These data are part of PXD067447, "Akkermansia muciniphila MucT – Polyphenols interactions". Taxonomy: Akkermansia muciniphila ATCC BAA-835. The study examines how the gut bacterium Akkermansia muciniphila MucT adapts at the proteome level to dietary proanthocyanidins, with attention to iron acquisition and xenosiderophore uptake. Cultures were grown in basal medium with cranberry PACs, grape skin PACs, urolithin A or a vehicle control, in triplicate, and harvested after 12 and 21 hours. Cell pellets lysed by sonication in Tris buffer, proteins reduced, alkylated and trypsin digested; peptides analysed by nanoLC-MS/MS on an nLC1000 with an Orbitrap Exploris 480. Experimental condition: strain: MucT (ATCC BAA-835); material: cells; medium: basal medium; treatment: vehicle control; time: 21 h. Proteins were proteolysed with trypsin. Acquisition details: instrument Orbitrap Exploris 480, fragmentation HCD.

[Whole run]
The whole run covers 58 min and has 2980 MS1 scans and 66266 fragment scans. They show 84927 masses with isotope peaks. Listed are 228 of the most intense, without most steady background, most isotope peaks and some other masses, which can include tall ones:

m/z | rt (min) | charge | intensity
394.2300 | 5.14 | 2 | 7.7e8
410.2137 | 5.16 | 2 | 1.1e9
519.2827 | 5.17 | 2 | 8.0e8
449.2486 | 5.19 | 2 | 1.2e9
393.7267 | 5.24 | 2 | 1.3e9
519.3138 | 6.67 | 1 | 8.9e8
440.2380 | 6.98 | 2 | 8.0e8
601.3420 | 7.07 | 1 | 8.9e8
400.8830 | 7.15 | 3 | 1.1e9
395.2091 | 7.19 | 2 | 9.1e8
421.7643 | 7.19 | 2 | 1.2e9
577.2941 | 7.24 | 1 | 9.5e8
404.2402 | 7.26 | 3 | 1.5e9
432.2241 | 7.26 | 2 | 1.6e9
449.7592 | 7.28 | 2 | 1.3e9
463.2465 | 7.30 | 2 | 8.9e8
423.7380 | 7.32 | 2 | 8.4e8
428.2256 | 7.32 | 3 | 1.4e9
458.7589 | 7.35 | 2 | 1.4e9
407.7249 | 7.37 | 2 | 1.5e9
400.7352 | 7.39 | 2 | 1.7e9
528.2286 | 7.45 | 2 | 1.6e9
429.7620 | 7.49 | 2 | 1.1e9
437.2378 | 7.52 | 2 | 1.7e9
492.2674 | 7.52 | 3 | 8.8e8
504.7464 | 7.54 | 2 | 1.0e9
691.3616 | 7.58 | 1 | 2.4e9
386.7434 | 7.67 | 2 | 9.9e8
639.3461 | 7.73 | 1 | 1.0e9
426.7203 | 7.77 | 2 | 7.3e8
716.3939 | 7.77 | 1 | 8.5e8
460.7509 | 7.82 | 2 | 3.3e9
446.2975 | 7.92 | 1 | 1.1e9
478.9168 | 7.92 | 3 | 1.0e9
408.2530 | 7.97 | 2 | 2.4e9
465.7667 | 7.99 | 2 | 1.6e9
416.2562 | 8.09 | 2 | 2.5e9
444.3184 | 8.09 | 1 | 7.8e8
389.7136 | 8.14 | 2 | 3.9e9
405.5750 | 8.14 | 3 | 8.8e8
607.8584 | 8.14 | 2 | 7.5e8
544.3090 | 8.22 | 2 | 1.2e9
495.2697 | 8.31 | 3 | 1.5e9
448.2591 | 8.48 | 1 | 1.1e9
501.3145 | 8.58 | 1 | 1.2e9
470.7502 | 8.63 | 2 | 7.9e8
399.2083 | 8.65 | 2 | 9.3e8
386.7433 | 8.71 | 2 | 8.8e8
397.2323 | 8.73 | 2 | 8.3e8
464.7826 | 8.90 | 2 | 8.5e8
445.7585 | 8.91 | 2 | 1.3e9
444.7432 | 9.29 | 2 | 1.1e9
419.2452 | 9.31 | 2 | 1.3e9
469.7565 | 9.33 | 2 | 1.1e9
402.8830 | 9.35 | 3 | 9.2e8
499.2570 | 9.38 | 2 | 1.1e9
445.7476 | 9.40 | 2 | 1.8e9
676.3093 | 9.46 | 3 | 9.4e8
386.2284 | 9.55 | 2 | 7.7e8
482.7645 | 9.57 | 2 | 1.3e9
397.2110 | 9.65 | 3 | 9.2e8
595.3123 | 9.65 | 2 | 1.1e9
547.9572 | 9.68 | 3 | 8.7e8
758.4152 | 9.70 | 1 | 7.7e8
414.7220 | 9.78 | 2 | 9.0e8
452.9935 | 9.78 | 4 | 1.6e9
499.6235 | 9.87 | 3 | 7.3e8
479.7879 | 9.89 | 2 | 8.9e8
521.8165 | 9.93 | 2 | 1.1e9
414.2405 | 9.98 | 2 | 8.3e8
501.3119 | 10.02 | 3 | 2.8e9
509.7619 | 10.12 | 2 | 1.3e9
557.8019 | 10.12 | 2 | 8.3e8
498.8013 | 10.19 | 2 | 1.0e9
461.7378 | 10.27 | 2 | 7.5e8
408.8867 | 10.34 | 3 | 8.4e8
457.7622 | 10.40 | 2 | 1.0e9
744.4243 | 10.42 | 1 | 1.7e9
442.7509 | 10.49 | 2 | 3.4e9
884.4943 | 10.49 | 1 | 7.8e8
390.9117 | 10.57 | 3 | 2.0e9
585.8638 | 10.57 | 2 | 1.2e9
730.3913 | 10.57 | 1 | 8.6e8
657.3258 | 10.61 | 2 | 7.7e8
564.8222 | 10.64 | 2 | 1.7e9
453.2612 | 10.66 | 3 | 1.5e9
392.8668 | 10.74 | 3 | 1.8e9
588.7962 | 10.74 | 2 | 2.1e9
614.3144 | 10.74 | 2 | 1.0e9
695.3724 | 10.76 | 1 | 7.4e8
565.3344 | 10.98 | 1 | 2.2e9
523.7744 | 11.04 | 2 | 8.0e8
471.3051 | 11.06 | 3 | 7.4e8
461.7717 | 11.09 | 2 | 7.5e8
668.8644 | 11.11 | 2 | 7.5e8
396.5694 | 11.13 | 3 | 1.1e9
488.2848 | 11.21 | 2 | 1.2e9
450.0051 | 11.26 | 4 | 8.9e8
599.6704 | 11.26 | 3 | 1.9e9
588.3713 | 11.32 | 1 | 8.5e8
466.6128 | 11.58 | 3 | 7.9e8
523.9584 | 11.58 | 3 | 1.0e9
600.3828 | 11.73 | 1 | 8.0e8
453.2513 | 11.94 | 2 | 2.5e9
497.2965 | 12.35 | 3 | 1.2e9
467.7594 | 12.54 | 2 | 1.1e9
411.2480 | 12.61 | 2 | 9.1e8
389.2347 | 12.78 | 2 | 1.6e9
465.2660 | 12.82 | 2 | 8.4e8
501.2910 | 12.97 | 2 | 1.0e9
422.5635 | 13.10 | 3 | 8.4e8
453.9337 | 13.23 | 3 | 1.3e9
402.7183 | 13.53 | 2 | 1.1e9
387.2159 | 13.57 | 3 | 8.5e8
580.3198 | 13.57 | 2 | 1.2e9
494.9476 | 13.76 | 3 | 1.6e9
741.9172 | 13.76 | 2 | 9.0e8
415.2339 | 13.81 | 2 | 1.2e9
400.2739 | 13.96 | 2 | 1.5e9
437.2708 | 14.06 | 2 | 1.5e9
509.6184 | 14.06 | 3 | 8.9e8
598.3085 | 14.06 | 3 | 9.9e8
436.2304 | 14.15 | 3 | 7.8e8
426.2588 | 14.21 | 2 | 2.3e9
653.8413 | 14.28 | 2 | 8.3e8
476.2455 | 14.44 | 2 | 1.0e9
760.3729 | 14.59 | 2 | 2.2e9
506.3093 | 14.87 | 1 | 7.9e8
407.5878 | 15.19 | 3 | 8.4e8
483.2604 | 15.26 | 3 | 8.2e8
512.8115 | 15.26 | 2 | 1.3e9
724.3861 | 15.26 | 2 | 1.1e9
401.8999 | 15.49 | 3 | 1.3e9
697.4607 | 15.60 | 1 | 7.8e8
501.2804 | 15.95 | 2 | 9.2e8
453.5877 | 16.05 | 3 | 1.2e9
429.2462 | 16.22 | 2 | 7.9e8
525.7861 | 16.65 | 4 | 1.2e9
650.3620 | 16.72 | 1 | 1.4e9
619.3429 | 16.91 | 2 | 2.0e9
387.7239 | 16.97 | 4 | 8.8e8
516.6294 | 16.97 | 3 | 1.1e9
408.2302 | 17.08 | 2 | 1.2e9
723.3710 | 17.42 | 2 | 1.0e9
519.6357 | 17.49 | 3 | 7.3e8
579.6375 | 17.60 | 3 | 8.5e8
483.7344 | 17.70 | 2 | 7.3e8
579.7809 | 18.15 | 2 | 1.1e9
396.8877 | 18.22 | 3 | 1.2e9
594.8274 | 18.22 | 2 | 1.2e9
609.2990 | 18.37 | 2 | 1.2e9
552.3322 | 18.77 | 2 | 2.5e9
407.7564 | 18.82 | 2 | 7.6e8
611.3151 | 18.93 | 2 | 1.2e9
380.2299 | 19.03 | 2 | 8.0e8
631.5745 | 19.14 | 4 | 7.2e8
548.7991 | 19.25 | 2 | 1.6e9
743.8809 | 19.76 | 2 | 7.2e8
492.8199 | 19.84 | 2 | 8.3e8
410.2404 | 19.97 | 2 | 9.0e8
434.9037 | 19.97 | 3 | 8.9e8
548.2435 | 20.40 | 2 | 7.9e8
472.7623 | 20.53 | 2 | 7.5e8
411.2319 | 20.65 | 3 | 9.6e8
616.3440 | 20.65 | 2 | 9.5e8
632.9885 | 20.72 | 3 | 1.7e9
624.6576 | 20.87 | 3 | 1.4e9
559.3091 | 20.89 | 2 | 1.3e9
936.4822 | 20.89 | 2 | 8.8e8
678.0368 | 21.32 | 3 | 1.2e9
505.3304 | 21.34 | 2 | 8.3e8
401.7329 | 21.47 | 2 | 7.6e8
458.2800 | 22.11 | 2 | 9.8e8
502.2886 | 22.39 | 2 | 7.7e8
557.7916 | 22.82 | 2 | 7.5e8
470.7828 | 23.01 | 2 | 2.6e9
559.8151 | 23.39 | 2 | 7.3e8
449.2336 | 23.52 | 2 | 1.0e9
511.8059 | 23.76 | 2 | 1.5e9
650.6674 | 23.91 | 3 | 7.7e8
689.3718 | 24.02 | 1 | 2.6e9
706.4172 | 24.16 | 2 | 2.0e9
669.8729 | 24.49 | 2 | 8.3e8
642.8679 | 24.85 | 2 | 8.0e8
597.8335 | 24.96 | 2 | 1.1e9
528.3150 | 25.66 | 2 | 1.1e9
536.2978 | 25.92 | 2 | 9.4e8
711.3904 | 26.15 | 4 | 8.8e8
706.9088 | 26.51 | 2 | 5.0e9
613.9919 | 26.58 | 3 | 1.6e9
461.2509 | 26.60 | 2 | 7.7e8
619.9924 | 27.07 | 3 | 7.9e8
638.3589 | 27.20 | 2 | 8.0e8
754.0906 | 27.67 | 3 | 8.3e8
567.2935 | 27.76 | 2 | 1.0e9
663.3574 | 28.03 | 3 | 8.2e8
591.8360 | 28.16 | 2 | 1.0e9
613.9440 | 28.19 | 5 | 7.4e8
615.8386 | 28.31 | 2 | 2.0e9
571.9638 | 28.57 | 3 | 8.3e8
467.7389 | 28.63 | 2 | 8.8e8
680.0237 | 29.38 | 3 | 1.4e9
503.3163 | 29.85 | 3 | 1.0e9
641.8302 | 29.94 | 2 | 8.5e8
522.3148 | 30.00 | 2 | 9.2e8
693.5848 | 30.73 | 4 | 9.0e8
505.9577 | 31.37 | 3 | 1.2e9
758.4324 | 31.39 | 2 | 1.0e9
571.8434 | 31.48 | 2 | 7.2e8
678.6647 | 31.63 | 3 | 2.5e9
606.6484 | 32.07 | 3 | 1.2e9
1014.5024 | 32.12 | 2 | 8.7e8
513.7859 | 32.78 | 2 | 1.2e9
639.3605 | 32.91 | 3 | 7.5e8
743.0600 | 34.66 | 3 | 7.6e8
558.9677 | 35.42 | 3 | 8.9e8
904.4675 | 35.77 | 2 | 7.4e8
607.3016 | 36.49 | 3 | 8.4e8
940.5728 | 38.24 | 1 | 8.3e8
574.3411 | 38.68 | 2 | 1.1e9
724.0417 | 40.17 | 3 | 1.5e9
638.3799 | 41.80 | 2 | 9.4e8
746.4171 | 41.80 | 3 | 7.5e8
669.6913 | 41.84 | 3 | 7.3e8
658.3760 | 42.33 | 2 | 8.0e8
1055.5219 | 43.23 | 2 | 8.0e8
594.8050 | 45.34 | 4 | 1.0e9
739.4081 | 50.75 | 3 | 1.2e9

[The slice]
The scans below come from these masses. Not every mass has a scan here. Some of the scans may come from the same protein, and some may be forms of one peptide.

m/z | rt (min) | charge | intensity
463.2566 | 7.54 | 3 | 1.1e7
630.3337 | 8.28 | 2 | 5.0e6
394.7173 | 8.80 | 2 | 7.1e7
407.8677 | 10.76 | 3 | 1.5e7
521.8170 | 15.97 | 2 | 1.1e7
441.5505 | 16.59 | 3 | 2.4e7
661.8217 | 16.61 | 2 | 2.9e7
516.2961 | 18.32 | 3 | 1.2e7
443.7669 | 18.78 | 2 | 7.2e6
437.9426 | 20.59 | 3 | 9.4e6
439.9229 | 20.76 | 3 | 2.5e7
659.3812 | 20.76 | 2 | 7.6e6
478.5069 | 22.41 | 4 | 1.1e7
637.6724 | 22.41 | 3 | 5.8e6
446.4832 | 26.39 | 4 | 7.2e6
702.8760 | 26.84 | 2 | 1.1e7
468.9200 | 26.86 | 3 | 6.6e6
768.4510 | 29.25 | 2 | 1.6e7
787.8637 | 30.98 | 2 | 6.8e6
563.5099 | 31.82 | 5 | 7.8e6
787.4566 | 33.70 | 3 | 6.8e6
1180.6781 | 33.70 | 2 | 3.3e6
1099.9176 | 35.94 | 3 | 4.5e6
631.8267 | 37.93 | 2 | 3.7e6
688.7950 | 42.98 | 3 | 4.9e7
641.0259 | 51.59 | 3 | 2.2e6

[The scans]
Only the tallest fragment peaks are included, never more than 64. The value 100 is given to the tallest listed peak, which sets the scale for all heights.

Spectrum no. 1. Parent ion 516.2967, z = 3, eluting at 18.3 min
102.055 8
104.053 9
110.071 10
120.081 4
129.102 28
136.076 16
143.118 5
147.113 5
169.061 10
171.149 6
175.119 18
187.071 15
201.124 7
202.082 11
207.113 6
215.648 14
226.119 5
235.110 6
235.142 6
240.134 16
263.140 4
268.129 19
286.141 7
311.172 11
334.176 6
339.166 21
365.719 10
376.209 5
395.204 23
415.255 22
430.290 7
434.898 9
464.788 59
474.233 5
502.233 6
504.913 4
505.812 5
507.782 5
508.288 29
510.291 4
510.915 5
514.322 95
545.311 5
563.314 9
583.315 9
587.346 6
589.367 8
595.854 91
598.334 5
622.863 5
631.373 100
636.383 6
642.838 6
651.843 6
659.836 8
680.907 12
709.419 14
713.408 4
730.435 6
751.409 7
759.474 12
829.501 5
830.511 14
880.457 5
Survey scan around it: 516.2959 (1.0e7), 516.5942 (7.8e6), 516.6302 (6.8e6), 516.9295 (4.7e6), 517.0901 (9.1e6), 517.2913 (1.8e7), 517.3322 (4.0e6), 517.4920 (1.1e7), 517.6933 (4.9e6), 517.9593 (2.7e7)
Peak labels: 175.12 (y1+), 430.29 (y3+), 215.65 (y3++), 545.31 (y4+), 730.44 (y6+), 365.72 (y6++), 829.50 (y7+), 415.26 (y7++), 464.79 (y8++), 514.32 (y9++), 595.85 (y10++), 631.37 (y11++), 680.91 (y12++), 709.42 (y13++), 187.07 (b2+), 286.14 (b3+), 713.41 (y6-NH3+), 505.81 (y9-NH3++), 587.35 (y10-NH3++), 622.86 (y11-NH3++), 169.06 (b2-H2O+), 268.13 (b3-H2O+), 339.17 (b4-H2O+), 502.23 (b5-H2O+), 102.06 (a1+), 510.29 (parent-H2O+++), 235.14 (int. YV-CO), 263.14 (int. YV), 334.18 (int. VAY), 136.08 (imm(Y))
Best candidate: EGVAYVVVGKDVRR
Confidence in the match: very high, 99%
Source protein: tRNA-specific 2-thiouridylase MnmA (mnmA, B2UPK4)
Further peaks fit a co-eluting peptide: MNHTALEDKLGYR/3 at m/z 516.59, with 395.20 (y3+), 508.29 (y4+), 636.38 (y5+), 751.41 (y6+), 880.46 (y7+)

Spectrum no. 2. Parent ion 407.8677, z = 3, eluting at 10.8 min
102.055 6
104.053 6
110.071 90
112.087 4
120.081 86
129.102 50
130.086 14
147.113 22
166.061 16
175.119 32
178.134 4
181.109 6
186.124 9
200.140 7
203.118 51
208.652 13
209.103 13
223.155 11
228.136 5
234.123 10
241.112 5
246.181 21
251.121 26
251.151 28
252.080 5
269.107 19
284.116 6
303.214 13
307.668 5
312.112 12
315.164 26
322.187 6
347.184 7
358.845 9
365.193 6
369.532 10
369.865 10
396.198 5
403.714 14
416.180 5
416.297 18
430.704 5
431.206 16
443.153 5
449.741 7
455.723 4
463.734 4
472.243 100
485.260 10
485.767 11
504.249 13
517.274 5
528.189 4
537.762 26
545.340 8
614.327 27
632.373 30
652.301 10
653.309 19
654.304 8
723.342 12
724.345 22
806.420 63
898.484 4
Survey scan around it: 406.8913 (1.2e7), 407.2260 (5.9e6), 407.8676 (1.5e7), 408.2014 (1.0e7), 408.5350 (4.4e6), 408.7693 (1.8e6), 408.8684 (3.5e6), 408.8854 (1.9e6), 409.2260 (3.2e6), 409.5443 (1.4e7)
Peak labels: 175.12 (y1+), 303.21 (y2+), 416.30 (y3+), 208.65 (y3++), 545.34 (y4+), 632.37 (y5+), 806.42 (y6+), 403.71 (y6++), 472.24 (y7++), 315.16 (y7+++), 537.76 (y8++), 358.85 (y8+++), 416.18 (b3+), 200.14 (y3-NH3++), 463.73 (y7-NH3++), 251.12 (a2+), 241.11 (int. MH-CO), 269.11 (int. MH), 284.12 (int. HC[Propionamide]-CO), 312.11 (int. HC[Propionamide]), 443.15 (int. MHC[Propionamide]), 528.19 (int. HC[Propionamide]SE), 102.06 (imm(E)), 104.05 (imm(M)), 110.07 (imm(H)), 112.09 (imm(R-NH3)), 120.08 (imm(F))
Best candidate: FMHC[Propionamide]SELKR
Confidence in the match: high, 90%
Source protein: UDP-N-acetylglucosamine 1-carboxyvinyltransferase (murA, B2UNJ3)

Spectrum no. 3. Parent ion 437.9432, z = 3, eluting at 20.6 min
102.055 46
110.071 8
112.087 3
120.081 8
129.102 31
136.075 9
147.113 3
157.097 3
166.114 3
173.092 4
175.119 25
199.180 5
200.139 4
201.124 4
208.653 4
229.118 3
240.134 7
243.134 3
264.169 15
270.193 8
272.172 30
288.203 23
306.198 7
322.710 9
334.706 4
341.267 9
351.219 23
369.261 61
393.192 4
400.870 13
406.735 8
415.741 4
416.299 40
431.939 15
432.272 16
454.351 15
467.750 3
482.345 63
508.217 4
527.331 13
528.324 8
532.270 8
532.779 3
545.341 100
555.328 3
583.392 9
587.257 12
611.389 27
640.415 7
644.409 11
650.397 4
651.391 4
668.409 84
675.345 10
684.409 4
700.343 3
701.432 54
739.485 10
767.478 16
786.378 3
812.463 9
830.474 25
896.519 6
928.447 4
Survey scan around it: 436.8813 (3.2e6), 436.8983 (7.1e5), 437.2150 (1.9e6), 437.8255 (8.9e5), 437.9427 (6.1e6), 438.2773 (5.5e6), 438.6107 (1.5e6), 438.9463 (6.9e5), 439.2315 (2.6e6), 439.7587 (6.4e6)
Peak labels: 175.12 (y1+), 288.20 (y2+), 416.30 (y3+), 208.65 (y3++), 545.34 (y4+), 644.41 (y5+), 322.71 (y5++), 701.43 (y6+), 351.22 (y6++), 830.47 (y7+), 415.74 (y7++), 270.19 (b2+), 369.26 (b3+), 482.35 (b4+), 611.39 (b5+), 306.20 (b5++), 668.41 (b6+), 334.71 (b6++), 767.48 (b7+), 896.52 (b8+), 200.14 (y3-NH3++), 527.33 (y4-H2O+), 264.17 (y4-H2O++), 684.41 (y6-NH3+), 812.46 (y7-H2O+), 406.74 (y7-H2O++), 650.40 (b6-H2O+), 341.27 (a3+), 454.35 (a4+), 583.39 (a5+), 640.42 (a6+), 739.49 (a7+), 431.94 (parent-H2O+++), 129.10 (int. GV-CO), 157.10 (int. GV), 201.12 (int. VE-CO), 229.12 (int. VE), 243.13 (int. IE), 102.06 (imm(E)), 112.09 (imm(R-NH3)), 432.27 (parent-H2O+++ M+1)
Best candidate: RIVIEGVEKLR
Confidence in the match: very high, 99%
Source protein: UDP-N-acetylglucosamine 1-carboxyvinyltransferase (murA, B2UNJ3)

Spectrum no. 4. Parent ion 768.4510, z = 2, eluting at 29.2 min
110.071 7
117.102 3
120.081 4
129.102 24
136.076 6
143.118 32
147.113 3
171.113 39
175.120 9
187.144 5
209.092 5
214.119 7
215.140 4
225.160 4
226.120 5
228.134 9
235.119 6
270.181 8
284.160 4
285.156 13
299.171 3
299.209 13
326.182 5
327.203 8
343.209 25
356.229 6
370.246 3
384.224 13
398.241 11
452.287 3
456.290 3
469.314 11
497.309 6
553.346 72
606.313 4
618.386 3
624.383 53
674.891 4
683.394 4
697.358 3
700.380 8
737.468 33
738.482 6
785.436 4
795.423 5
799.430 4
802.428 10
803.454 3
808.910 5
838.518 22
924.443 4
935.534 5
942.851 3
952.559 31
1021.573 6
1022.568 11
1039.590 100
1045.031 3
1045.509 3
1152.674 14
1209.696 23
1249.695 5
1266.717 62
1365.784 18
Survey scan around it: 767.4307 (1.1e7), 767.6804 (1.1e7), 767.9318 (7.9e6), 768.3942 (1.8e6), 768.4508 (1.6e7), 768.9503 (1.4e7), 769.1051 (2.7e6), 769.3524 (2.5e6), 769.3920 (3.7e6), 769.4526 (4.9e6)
Peak labels: 175.12 (y1+), 343.21 (y3+), 456.29 (y4+), 553.35 (y5+), 624.38 (y6+), 737.47 (y7+), 838.52 (y8+), 952.56 (y9+), 1039.59 (y10+), 1152.67 (y11+), 1209.70 (y12+), 1266.72 (y13+), 1365.78 (y14+), 683.39 (y14++), 171.11 (b2+), 270.18 (b3+), 327.20 (b4+), 384.22 (b5+), 497.31 (b6+), 799.43 (b9+), 326.18 (y3-NH3+), 935.53 (y9-NH3+), 1021.57 (y10-H2O+), 1022.57 (y10-NH3+), 1249.70 (y13-NH3+), 143.12 (a2+), 299.21 (a4+), 356.23 (a5+), 469.31 (a6+), 187.14 (int. TL-CO), 214.12 (int. VGG), 215.14 (int. TL), 228.13 (int. GGI)
Best candidate: AVVGGISNTLAPLPAR
Confidence in the match: very high, 99%
Source protein: tRNA-specific 2-thiouridylase MnmA (mnmA, B2UPK4)

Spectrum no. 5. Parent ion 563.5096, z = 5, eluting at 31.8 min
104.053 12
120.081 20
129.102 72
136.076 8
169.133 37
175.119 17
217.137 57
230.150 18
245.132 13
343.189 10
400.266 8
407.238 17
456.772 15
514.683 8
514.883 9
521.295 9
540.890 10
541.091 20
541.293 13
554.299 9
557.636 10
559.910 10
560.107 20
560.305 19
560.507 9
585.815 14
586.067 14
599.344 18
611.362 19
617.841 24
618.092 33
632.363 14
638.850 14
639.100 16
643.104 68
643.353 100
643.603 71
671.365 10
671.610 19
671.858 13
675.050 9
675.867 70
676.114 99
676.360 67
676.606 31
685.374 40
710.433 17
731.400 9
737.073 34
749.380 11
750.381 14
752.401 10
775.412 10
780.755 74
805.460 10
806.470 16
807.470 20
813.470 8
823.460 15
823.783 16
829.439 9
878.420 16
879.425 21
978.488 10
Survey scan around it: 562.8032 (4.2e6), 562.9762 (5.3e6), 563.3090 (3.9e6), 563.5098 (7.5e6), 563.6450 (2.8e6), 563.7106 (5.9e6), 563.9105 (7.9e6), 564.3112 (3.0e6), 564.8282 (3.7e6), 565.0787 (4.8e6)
Peak labels: nothing assigned
Best candidate: no confident match

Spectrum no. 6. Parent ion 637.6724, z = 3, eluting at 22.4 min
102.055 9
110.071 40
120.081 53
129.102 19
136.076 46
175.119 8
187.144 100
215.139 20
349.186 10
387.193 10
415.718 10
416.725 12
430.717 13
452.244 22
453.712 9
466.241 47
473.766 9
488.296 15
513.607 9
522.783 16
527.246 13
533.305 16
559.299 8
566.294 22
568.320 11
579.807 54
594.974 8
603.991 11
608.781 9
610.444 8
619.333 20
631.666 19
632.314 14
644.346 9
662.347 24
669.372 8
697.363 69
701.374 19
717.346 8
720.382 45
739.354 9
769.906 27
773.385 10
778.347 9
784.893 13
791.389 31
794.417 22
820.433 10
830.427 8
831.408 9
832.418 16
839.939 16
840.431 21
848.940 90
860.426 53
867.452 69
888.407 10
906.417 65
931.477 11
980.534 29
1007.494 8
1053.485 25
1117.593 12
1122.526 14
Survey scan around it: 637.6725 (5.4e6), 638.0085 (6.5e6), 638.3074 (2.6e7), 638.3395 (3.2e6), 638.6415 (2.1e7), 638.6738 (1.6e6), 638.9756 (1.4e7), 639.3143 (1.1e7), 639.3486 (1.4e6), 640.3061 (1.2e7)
Peak labels: 488.30 (y4+), 619.33 (y5+), 720.38 (y6+), 867.45 (y7+), 980.53 (y8+), 1117.59 (y9+), 559.30 (y9++), 701.37 (y12++), 769.91 (y13++), 820.43 (y14++), 848.94 (y15++), 566.29 (y15+++), 603.99 (y16+++), 215.14 (b2+), 794.42 (b8+), 931.48 (b9+), 466.24 (b9++), 522.78 (b10++), 129.10 (y1-H2O+), 839.94 (y15-H2O++), 840.43 (y15-NH3++), 187.14 (a2+), 631.67 (parent-H2O+++), 110.07 (imm(H)), 120.08 (imm(F))
Best candidate: TLGTHNGLHLFTMGQRK
Confidence in the match: very high, 99%
Source protein: tRNA-specific 2-thiouridylase MnmA (mnmA, B2UPK4)
Further peaks fit a co-eluting peptide: GSGRPLEYFDEETREK/3 at m/z 638.31, with 533.31 (y4+), 568.32 (b6+), 662.35 (y5+), 697.36 (b7+), 791.39 (y6+), 860.43 (b8+), 906.42 (y7+), 1007.49 (b9+), 1053.49 (y8+), 1122.53 (b10+)

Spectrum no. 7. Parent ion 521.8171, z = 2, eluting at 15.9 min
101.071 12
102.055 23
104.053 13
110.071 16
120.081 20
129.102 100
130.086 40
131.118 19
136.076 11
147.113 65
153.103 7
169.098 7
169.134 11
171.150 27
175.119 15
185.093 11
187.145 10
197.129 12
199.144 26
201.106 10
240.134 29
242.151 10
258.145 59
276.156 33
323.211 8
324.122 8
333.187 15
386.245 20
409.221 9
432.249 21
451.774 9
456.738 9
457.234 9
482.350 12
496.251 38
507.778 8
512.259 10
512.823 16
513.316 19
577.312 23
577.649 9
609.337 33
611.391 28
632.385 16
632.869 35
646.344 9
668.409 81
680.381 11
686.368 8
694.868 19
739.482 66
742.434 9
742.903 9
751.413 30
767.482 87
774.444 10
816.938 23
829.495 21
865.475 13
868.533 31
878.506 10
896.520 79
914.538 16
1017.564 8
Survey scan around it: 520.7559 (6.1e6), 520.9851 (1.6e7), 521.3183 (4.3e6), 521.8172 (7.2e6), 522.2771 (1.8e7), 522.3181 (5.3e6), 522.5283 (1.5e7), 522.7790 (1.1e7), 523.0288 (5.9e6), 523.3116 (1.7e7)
Relative to scan 3, this peptide measures about 269.19 Da lighter. Shared peaks include scan 3's b4+, b5+, b6+, b7+ and b8+. Shifted by that mass: scan 3's y3+ to 147.11 (y1+ here), y4+ to 276.16 (y2+ here), y6+ to 432.25 (y4+ here).
Peak labels: 147.11 (y1+), 276.16 (y2+), 432.25 (y4+), 482.35 (b4+), 611.39 (b5+), 668.41 (b6+), 767.48 (b7+), 896.52 (b8+), 129.10 (y1-H2O+), 130.09 (y1-NH3+), 258.15 (y2-H2O+), 878.51 (b8-H2O+), 739.48 (a7+), 868.53 (a8+), 102.06 (imm(E))
Best candidate: RIVIEGVEK
Confidence in the match: very high, 99%
Source protein: UDP-N-acetylglucosamine 1-carboxyvinyltransferase (murA, B2UNJ3)

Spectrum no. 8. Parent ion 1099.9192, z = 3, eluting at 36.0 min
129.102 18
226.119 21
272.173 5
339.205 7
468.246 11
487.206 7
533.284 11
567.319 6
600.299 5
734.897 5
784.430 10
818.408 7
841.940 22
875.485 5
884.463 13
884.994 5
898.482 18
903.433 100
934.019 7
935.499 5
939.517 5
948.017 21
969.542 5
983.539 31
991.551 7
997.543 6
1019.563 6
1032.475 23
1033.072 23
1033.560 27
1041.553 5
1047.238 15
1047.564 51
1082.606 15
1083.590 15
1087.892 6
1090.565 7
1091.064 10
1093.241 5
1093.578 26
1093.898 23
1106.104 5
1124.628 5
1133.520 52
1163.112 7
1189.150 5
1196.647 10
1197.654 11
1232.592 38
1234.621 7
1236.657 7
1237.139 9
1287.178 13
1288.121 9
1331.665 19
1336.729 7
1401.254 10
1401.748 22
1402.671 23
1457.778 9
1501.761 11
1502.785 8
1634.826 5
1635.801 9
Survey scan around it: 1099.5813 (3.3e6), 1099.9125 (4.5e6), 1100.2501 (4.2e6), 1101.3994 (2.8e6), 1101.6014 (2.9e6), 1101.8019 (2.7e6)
Peak labels: 272.17 (y2+), 533.28 (y4+), 903.43 (y8+), 1032.48 (y9+), 1133.52 (y10+), 1232.59 (y11+), 1331.67 (y12+), 1501.76 (y14+), 1083.59 (b11+), 1196.65 (b12+), 734.90 (b15++), 784.43 (b16++), 841.94 (b17++), 898.48 (b18++), 948.02 (b19++), 983.54 (b20++), 1033.07 (b21++), 1082.61 (b22++), 1197.65 (b24++), 1236.66 (b13-NH3+), 1336.73 (b14-H2O+), 939.52 (b19-NH3++), 1124.63 (b23-NH3++), 1189.15 (b24-NH3++), 1093.58 (parent-H2O+++), 1093.90 (parent-NH3+++), 226.12 (int. APG)
Best candidate: KAPGKSSAEQVLGTNVDIVAVVTEPGTDFNPR picked at isotope +1
Confidence in the match: high, 90%
Source protein: Small ribosomal subunit biogenesis GTPase RsgA (rsgA, B2UNU0)

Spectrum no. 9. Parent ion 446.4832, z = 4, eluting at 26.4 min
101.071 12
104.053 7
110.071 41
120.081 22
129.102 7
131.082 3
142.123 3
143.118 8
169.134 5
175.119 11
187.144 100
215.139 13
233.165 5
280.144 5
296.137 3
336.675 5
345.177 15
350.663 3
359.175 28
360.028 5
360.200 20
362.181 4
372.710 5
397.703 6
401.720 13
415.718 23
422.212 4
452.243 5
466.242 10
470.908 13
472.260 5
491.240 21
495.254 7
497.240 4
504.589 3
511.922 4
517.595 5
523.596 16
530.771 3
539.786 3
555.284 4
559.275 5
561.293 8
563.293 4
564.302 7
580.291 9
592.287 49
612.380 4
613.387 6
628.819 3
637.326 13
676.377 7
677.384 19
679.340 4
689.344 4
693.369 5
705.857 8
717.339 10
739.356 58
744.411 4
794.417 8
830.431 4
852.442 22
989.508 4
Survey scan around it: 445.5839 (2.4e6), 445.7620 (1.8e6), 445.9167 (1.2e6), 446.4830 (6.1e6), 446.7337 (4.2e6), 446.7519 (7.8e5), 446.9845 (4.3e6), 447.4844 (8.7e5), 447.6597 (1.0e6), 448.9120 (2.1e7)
Compared with scan 6, this peptide measures about 128.09 Da lighter. Shared peaks include that scan's b2+, b8+ and b9++. Moved by the same mass: scan 6's y4+ to 360.20 (y3+ here), y5+ to 491.24 (y4+ here), y6+ to 592.29 (y5+ here), y7+ to 739.36 (y6+ here), y8+ to 852.44 (y7+ here).
Peak labels: 175.12 (y1+), 360.20 (y3+), 491.24 (y4+), 592.29 (y5+), 739.36 (y6+), 852.44 (y7+), 989.51 (y8+), 495.25 (y8++), 637.33 (y11++), 705.86 (y12++), 470.91 (y12+++), 504.59 (y13+++), 523.60 (y14+++), 561.29 (y15+++), 215.14 (b2+), 794.42 (b8+), 466.24 (b9++), 628.82 (y11-NH3++), 187.14 (a2+), 296.14 (int. GTH), 422.21 (int. HNGL), 101.07 (imm(Q)), 104.05 (imm(M)), 110.07 (imm(H)), 120.08 (imm(F))
Best candidate: TLGTHNGLHLFTMGQR
Confidence in the match: very high, 99%
Source protein: tRNA-specific 2-thiouridylase MnmA (mnmA, B2UPK4)

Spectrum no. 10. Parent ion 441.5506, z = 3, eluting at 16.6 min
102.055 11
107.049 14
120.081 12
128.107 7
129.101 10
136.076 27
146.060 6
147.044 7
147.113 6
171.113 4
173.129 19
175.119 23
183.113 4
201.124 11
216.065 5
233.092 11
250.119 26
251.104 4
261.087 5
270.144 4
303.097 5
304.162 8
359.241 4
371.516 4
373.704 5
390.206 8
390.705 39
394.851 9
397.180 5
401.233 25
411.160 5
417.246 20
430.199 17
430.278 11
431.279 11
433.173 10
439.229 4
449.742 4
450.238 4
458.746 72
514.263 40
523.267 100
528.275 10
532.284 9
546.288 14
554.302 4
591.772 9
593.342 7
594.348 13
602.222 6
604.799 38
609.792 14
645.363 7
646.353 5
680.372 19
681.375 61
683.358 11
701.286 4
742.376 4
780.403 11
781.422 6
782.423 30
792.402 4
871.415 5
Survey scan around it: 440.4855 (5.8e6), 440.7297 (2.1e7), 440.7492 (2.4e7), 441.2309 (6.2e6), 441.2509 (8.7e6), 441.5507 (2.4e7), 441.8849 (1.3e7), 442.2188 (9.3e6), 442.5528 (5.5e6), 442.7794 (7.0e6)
Peak labels: 175.12 (y1+), 304.16 (y2+), 417.25 (y3+), 546.29 (y4+), 401.23 (y6++), 458.75 (y7++), 523.27 (y8++), 604.80 (y9++), 528.28 (y4-H2O+), 449.74 (y7-H2O++), 514.26 (y8-H2O++), 261.09 (b2-NH3+), 250.12 (a2+), 102.06 (imm(E)), 136.08 (imm(Y))
Best candidate: NYEDRVELER
Confidence in the match: very high, 99%
Source protein: Small ribosomal subunit biogenesis GTPase RsgA (rsgA, B2UNU0)
Further peaks fit a co-eluting peptide: VTSYAALR/2 at m/z 440.75, with 201.12 (b2+), 359.24 (y3+), 430.28 (y4+), 593.34 (y5+), 680.37 (y6+), 781.42 (y7+)

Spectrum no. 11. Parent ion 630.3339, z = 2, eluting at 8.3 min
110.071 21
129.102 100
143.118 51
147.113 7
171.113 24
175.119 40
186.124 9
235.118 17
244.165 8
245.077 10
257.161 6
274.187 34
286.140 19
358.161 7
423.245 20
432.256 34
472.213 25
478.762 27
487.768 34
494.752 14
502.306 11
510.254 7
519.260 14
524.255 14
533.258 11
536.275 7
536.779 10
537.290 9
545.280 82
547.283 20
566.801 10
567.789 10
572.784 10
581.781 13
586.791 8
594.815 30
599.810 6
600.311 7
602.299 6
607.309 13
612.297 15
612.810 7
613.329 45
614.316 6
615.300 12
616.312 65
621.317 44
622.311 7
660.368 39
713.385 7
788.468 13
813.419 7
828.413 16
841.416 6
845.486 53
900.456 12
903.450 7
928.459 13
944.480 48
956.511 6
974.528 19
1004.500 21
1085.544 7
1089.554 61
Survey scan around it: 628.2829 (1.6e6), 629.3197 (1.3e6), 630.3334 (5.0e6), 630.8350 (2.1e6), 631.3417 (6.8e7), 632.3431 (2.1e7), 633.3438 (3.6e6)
Peak labels: 175.12 (y1+), 432.26 (y3+), 547.28 (y4+), 660.37 (y5+), 788.47 (y6+), 845.49 (y7+), 423.25 (y7++), 974.53 (y8+), 487.77 (y8++), 1089.55 (y9+), 545.28 (y9++), 594.82 (y10++), 171.11 (b2+), 286.14 (b3+), 713.39 (b7+), 828.41 (b8+), 956.51 (b9+), 478.76 (b9++), 1085.54 (b10+), 536.28 (y9-H2O++), 143.12 (a2+), 186.12 (int. GK), 245.08 (int. DE), 536.78 (y9-H2O++ M+1)
Best candidate: AVDEGKLDKER
Confidence in the match: very high, 99%
Source protein: Small ribosomal subunit biogenesis GTPase RsgA (rsgA, B2UNU0)

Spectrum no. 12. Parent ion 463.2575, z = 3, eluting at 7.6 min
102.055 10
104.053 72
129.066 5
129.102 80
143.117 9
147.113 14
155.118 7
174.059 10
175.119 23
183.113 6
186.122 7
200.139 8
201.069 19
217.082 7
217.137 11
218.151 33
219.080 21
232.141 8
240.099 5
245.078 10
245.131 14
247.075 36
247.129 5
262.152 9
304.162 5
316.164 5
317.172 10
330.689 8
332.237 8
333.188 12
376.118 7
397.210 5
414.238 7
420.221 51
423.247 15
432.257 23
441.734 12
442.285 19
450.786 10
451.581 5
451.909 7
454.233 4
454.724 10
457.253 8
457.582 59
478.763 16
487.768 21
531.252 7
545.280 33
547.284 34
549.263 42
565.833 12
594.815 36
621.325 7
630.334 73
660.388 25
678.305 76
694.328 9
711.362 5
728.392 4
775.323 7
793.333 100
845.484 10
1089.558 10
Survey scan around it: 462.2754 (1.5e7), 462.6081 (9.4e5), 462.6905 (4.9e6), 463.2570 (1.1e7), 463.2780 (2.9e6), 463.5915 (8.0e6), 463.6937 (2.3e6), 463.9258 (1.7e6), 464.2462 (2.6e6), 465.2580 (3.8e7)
Against scan 11, the neutral mass is about 128.10 Da heavier. The peaks in common include scan 11's y3+, y4+, y7+, y7++, y8++, y9+, y9++ and y10++. Shifted by that mass: that scan's b3+ to 414.24 (b4+ here).
Peak labels: 175.12 (y1+), 304.16 (y2+), 432.26 (y3+), 547.28 (y4+), 330.69 (y5++), 845.48 (y7+), 423.25 (y7++), 487.77 (y8++), 1089.56 (y9+), 545.28 (y9++), 594.82 (y10++), 630.33 (y11++), 200.14 (b2+), 414.24 (b4+), 728.39 (b7+), 478.76 (b9++), 621.33 (y11-H2O++), 183.11 (b2-NH3+), 397.21 (b4-NH3+), 711.36 (b7-NH3+), 457.25 (parent-H2O+++), 457.58 (parent-NH3+++), 102.06 (imm(E))
Best candidate: KAVDEGKLDKER
Confidence in the match: very high, 99%
Source protein: Small ribosomal subunit biogenesis GTPase RsgA (rsgA, B2UNU0)

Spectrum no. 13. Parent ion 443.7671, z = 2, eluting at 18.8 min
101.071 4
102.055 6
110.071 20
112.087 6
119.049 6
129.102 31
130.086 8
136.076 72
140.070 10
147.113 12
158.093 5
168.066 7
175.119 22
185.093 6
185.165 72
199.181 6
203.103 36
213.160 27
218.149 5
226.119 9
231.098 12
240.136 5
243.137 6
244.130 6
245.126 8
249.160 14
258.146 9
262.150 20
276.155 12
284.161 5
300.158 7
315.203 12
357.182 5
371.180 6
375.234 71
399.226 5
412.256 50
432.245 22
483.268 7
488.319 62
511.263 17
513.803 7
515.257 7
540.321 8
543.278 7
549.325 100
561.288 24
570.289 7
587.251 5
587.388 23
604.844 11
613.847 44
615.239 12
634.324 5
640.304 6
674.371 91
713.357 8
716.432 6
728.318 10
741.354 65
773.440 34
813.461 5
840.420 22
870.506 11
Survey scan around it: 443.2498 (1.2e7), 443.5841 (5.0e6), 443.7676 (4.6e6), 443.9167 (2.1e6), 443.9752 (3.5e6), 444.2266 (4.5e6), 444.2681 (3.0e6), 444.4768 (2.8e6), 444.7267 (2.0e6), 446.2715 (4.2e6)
Against scan 7, this peptide measures about 156.10 Da lighter. Recurring here: scan 7's y1+, y2+ and y4+.
Peak labels: 147.11 (y1+), 276.16 (y2+), 432.25 (y4+), 561.29 (y5+), 674.37 (y6+), 773.44 (y7+), 213.16 (b2+), 129.10 (y1-H2O+), 130.09 (y1-NH3+), 258.15 (y2-H2O+), 543.28 (y5-H2O+), 185.17 (a2+), 300.16 (int. IEG), 399.23 (int. VIEG), 102.06 (imm(E))
Best candidate: IVIEGVEK
Confidence in the match: very high, 99%
Source protein: UDP-N-acetylglucosamine 1-carboxyvinyltransferase (murA, B2UNJ3)
Further peaks fit a co-eluting peptide: TEARGPEVILSR/3 at m/z 443.25, with 175.12 (y1+), 231.10 (b2+), 262.15 (y2+), 375.23 (y3+), 488.32 (y4+), 515.26 (b5+), 587.39 (y5+), 716.43 (y6+), 741.35 (b7+), 840.42 (b8+), 870.51 (y8+)

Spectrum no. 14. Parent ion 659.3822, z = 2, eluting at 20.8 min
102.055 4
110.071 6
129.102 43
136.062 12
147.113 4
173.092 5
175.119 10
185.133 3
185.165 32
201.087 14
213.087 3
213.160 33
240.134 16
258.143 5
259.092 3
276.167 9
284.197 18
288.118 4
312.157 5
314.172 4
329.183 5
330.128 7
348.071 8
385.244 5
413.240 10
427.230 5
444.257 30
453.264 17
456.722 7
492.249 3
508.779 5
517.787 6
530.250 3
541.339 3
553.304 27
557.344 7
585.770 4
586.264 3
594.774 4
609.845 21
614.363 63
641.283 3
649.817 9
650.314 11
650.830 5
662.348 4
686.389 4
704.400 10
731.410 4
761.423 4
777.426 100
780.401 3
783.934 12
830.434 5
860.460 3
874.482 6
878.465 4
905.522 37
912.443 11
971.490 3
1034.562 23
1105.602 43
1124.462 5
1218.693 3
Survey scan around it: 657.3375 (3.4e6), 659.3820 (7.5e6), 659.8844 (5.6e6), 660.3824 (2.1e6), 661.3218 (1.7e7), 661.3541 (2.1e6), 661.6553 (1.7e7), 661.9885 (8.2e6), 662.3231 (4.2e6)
Peak labels: 175.12 (y1+), 444.26 (y4+), 557.34 (y5+), 614.36 (y6+), 777.43 (y7+), 905.52 (y8+), 453.26 (y8++), 1034.56 (y9+), 517.79 (y9++), 1105.60 (y10+), 553.30 (y10++), 1218.69 (y11+), 609.85 (y11++), 213.16 (b2+), 284.20 (b3+), 413.24 (b4+), 541.34 (b5+), 704.40 (b6+), 761.42 (b7+), 427.23 (y4-NH3+), 508.78 (y9-H2O++), 686.39 (b6-H2O+), 185.17 (a2+), 385.24 (a4+), 173.09 (int. TA), 201.09 (int. AE), 240.13 (int. EK-H2O), 258.14 (int. EK), 314.17 (int. LAE), 329.18 (int. AEK), 492.25 (int. AEKY), 102.06 (imm(E))
Best candidate: VLAEKYGLPTAR
Confidence in the match: very high, 99%
Source protein: tRNA-specific 2-thiouridylase MnmA (mnmA, B2UPK4)

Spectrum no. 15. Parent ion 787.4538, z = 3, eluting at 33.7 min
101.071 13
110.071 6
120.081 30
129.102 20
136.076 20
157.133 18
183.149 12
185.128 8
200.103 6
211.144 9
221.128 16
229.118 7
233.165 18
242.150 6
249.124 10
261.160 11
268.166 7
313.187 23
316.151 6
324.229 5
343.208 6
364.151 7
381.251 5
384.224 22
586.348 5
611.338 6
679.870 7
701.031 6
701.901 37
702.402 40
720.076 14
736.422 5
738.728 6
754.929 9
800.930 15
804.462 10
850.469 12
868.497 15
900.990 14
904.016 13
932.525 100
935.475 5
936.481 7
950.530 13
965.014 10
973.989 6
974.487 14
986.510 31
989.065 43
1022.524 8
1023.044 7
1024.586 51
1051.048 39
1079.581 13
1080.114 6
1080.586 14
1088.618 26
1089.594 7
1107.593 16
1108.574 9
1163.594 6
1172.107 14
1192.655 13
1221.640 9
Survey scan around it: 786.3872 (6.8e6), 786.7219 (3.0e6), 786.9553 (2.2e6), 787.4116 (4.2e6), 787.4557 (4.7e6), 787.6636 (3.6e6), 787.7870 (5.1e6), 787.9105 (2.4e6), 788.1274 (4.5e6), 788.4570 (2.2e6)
Peak labels: 343.21 (y3+), 754.93 (y13++), 804.46 (y14++), 868.50 (y15++), 904.02 (y16++), 932.53 (y17++), 989.07 (y18++), 1024.59 (y19++), 1088.62 (y20++), 185.13 (b2+), 313.19 (b3+), 384.22 (b4+), 1080.11 (y20-NH3++), 157.13 (a2+), 242.15 (int. ALG), 101.07 (imm(Q))
Best candidate: AIQALGAQVQIERGNLIIEAPR
Confidence in the match: high, 90%
Source protein: UDP-N-acetylglucosamine 1-carboxyvinyltransferase (murA, B2UNJ3)
Further peaks fit a co-eluting peptide: GLPILEGVELNKYK/2 at m/z 786.95, with 268.17 (b3+), 381.25 (b4+), 950.53 (y8+), 1079.58 (y9+), 1192.66 (y10+)

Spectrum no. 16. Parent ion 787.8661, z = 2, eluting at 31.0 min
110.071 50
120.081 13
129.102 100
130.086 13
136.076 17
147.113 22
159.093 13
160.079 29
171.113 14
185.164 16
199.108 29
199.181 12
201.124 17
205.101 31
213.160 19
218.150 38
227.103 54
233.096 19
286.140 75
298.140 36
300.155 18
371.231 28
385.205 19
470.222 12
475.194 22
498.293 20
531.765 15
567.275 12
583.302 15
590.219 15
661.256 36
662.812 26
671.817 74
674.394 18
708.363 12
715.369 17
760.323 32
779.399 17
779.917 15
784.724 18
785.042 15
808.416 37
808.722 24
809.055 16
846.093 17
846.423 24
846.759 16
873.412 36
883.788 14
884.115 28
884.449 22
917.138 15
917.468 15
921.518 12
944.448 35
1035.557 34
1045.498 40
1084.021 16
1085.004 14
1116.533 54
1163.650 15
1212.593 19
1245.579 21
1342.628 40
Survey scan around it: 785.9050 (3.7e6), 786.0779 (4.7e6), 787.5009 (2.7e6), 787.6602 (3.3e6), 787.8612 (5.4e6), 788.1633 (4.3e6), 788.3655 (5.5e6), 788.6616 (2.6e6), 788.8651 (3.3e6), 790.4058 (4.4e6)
Peak labels: nothing assigned
Best candidate: unidentified

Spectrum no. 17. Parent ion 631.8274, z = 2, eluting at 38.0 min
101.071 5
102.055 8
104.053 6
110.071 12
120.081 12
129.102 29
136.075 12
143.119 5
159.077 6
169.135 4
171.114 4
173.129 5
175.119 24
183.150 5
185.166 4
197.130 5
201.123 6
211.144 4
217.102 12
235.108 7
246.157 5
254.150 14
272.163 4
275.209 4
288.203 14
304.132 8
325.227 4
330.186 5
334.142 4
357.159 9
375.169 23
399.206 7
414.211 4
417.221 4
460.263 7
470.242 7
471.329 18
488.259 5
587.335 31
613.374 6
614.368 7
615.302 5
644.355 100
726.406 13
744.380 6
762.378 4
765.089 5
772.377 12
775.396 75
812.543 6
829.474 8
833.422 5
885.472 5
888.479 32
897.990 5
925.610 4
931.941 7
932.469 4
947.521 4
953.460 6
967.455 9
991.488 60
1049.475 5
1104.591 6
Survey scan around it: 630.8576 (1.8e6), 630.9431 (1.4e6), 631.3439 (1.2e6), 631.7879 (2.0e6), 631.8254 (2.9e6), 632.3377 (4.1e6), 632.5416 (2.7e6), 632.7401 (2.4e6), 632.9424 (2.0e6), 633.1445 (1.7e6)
Peak labels: 175.12 (y1+), 246.16 (y2+), 587.34 (y5+), 644.36 (y6+), 775.40 (y7+), 888.48 (y8+), 991.49 (y9+), 159.08 (b2+), 272.16 (b3+), 375.17 (b4+), 488.26 (b5+), 254.15 (b3-H2O+), 357.16 (b4-H2O+), 470.24 (b5-H2O+), 460.26 (a5+), 173.13 (int. SI-CO), 183.15 (int. PL-CO), 201.12 (int. SI), 211.14 (int. PL), 217.10 (int. IC), 304.13 (int. SIC), 330.19 (int. ICL), 399.21 (int. LMGP), 417.22 (int. SICL), 104.05 (imm(M))
Best candidate: ASICLMGPLMAR
Confidence in the match: very high, 99%
Source protein: UDP-N-acetylglucosamine 1-carboxyvinyltransferase (murA, B2UNJ3)

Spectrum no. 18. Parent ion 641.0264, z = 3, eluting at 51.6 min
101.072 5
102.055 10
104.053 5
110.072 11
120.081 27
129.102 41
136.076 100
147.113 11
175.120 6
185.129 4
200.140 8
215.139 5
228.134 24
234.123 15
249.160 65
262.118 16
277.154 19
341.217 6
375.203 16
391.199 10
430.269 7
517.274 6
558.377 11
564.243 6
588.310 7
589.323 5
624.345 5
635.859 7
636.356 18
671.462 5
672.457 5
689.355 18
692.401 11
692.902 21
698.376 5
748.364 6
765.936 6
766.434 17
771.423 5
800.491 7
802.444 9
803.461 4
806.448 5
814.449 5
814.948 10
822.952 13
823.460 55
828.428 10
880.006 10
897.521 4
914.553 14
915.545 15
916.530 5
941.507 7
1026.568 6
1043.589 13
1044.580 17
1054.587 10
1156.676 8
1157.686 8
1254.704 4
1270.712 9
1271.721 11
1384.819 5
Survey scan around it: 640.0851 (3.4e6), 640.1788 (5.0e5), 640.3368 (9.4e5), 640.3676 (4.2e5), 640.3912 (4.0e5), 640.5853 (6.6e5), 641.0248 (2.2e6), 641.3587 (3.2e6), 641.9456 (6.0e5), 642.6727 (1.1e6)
Peak labels: 147.11 (y1+), 558.38 (y5+), 671.46 (y6+), 800.49 (y7+), 914.55 (y8+), 1043.59 (y9+), 1156.68 (y10+), 1270.71 (y11+), 635.86 (y11++), 692.40 (y12++), 765.94 (y13++), 822.95 (y14++), 277.15 (b2+), 391.20 (b3+), 129.10 (y1-H2O+), 200.14 (y2-H2O+), 897.52 (y8-NH3+), 1026.57 (y9-NH3+), 814.45 (y14-NH3++), 748.36 (b6-NH3+), 249.16 (a2+), 185.13 (int. IA), 228.13 (int. LN), 234.12 (int. NF-CO), 262.12 (int. NF), 341.22 (int. LNL), 375.20 (int. LNF), 102.06 (imm(E)), 120.08 (imm(F)), 136.08 (imm(Y)), 1157.69 (y10+ M+1), 1271.72 (y11+ M+1)
Best candidate: YLNFLNLENEIARLAK
Confidence in the match: very high, 99%
Source protein: Small ribosomal subunit biogenesis GTPase RsgA (rsgA, B2UNU0)

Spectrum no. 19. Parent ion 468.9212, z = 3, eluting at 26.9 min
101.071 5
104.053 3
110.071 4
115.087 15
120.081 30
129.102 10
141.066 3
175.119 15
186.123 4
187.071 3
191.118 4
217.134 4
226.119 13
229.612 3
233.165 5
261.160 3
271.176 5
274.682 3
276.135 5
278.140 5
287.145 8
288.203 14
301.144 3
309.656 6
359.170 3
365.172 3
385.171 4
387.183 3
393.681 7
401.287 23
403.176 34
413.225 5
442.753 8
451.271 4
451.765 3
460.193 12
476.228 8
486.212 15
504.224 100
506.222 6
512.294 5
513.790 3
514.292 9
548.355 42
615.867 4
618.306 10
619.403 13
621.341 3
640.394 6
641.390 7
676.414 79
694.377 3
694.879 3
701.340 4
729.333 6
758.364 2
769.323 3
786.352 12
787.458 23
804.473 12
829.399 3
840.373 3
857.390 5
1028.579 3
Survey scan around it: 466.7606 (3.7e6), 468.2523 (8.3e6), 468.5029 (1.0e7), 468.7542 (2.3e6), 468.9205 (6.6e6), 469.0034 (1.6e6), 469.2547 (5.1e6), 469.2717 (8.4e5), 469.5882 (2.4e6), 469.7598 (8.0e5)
Peak labels: 175.12 (y1+), 288.20 (y2+), 401.29 (y3+), 548.36 (y4+), 274.68 (y4++), 676.41 (y6+), 804.47 (y7+), 451.27 (y8++), 403.18 (b3+), 504.22 (b4+), 301.14 (b5++), 729.33 (b6+), 365.17 (b6++), 786.35 (b7+), 393.68 (b7++), 857.39 (b8+), 271.18 (y2-NH3+), 442.75 (y8-NH3++), 486.21 (b4-H2O+), 769.32 (b7-NH3+), 840.37 (b8-NH3+), 476.23 (a4+), 701.34 (a6+), 758.36 (a7+), 829.40 (a8+), 226.12 (int. PQ), 233.17 (int. FI-CO), 261.16 (int. FI), 276.14 (int. GAF), 101.07 (imm(Q)), 104.05 (imm(M)), 120.08 (imm(F))
Best candidate: RMDTPQGAFILR
Confidence in the match: very high, 99%
Source protein: tRNA-specific 2-thiouridylase MnmA (mnmA, B2UPK4)

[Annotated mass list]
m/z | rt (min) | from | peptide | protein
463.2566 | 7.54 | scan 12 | KAVDEGKLDKER | rsgA
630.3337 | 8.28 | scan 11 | AVDEGKLDKER | rsgA
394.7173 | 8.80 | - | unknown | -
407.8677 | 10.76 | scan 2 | FMHC[Propionamide]SELKR | murA
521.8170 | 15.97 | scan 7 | RIVIEGVEK | murA
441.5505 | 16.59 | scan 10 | NYEDRVELER | rsgA
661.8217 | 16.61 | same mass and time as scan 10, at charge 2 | NYEDRVELER | rsgA
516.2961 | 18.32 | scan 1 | EGVAYVVVGKDVRR | mnmA
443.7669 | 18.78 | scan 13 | IVIEGVEK | murA
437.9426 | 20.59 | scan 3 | RIVIEGVEKLR | murA
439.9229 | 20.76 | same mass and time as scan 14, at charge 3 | VLAEKYGLPTAR | mnmA
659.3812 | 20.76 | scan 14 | VLAEKYGLPTAR | mnmA
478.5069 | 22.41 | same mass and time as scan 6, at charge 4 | TLGTHNGLHLFTMGQRK | mnmA
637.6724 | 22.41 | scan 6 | TLGTHNGLHLFTMGQRK | mnmA
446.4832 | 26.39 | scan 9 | TLGTHNGLHLFTMGQR | mnmA
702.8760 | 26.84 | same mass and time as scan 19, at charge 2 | RMDTPQGAFILR | mnmA
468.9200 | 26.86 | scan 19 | RMDTPQGAFILR | mnmA
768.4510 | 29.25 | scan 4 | AVVGGISNTLAPLPAR | mnmA
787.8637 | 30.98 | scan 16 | unknown | -
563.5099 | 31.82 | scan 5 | unknown | -
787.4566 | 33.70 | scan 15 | AIQALGAQVQIERGNLIIEAPR | murA
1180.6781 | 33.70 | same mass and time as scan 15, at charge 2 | AIQALGAQVQIERGNLIIEAPR | murA
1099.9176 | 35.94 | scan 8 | KAPGKSSAEQVLGTNVDIVAVVTEPGTDFNPR picked at isotope +1 | rsgA
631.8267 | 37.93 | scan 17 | ASICLMGPLMAR | murA
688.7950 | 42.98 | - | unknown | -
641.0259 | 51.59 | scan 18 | YLNFLNLENEIARLAK | rsgA

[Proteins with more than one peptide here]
- Scans 1, 4, 6, 9, 14 and 19: 6 peptides of tRNA-specific 2-thiouridylase MnmA (mnmA, B2UPK4). These scans cover residues 128-139, 176-187, 224-240, 249-262 and 282-297 of its 357 residues.
- Scans 2, 3, 7, 13, 15 and 17: 6 peptides of UDP-N-acetylglucosamine 1-carboxyvinyltransferase (murA, B2UNJ3). These scans cover residues 92-103, 128-149, 215-225 and 336-344 of its 425 residues.
- Scans 8, 10, 11, 12 and 18: 5 peptides of Small ribosomal subunit biogenesis GTPase RsgA (rsgA, B2UNU0). These scans cover residues 100-131, 304-331 and 354-363 of its 373 residues.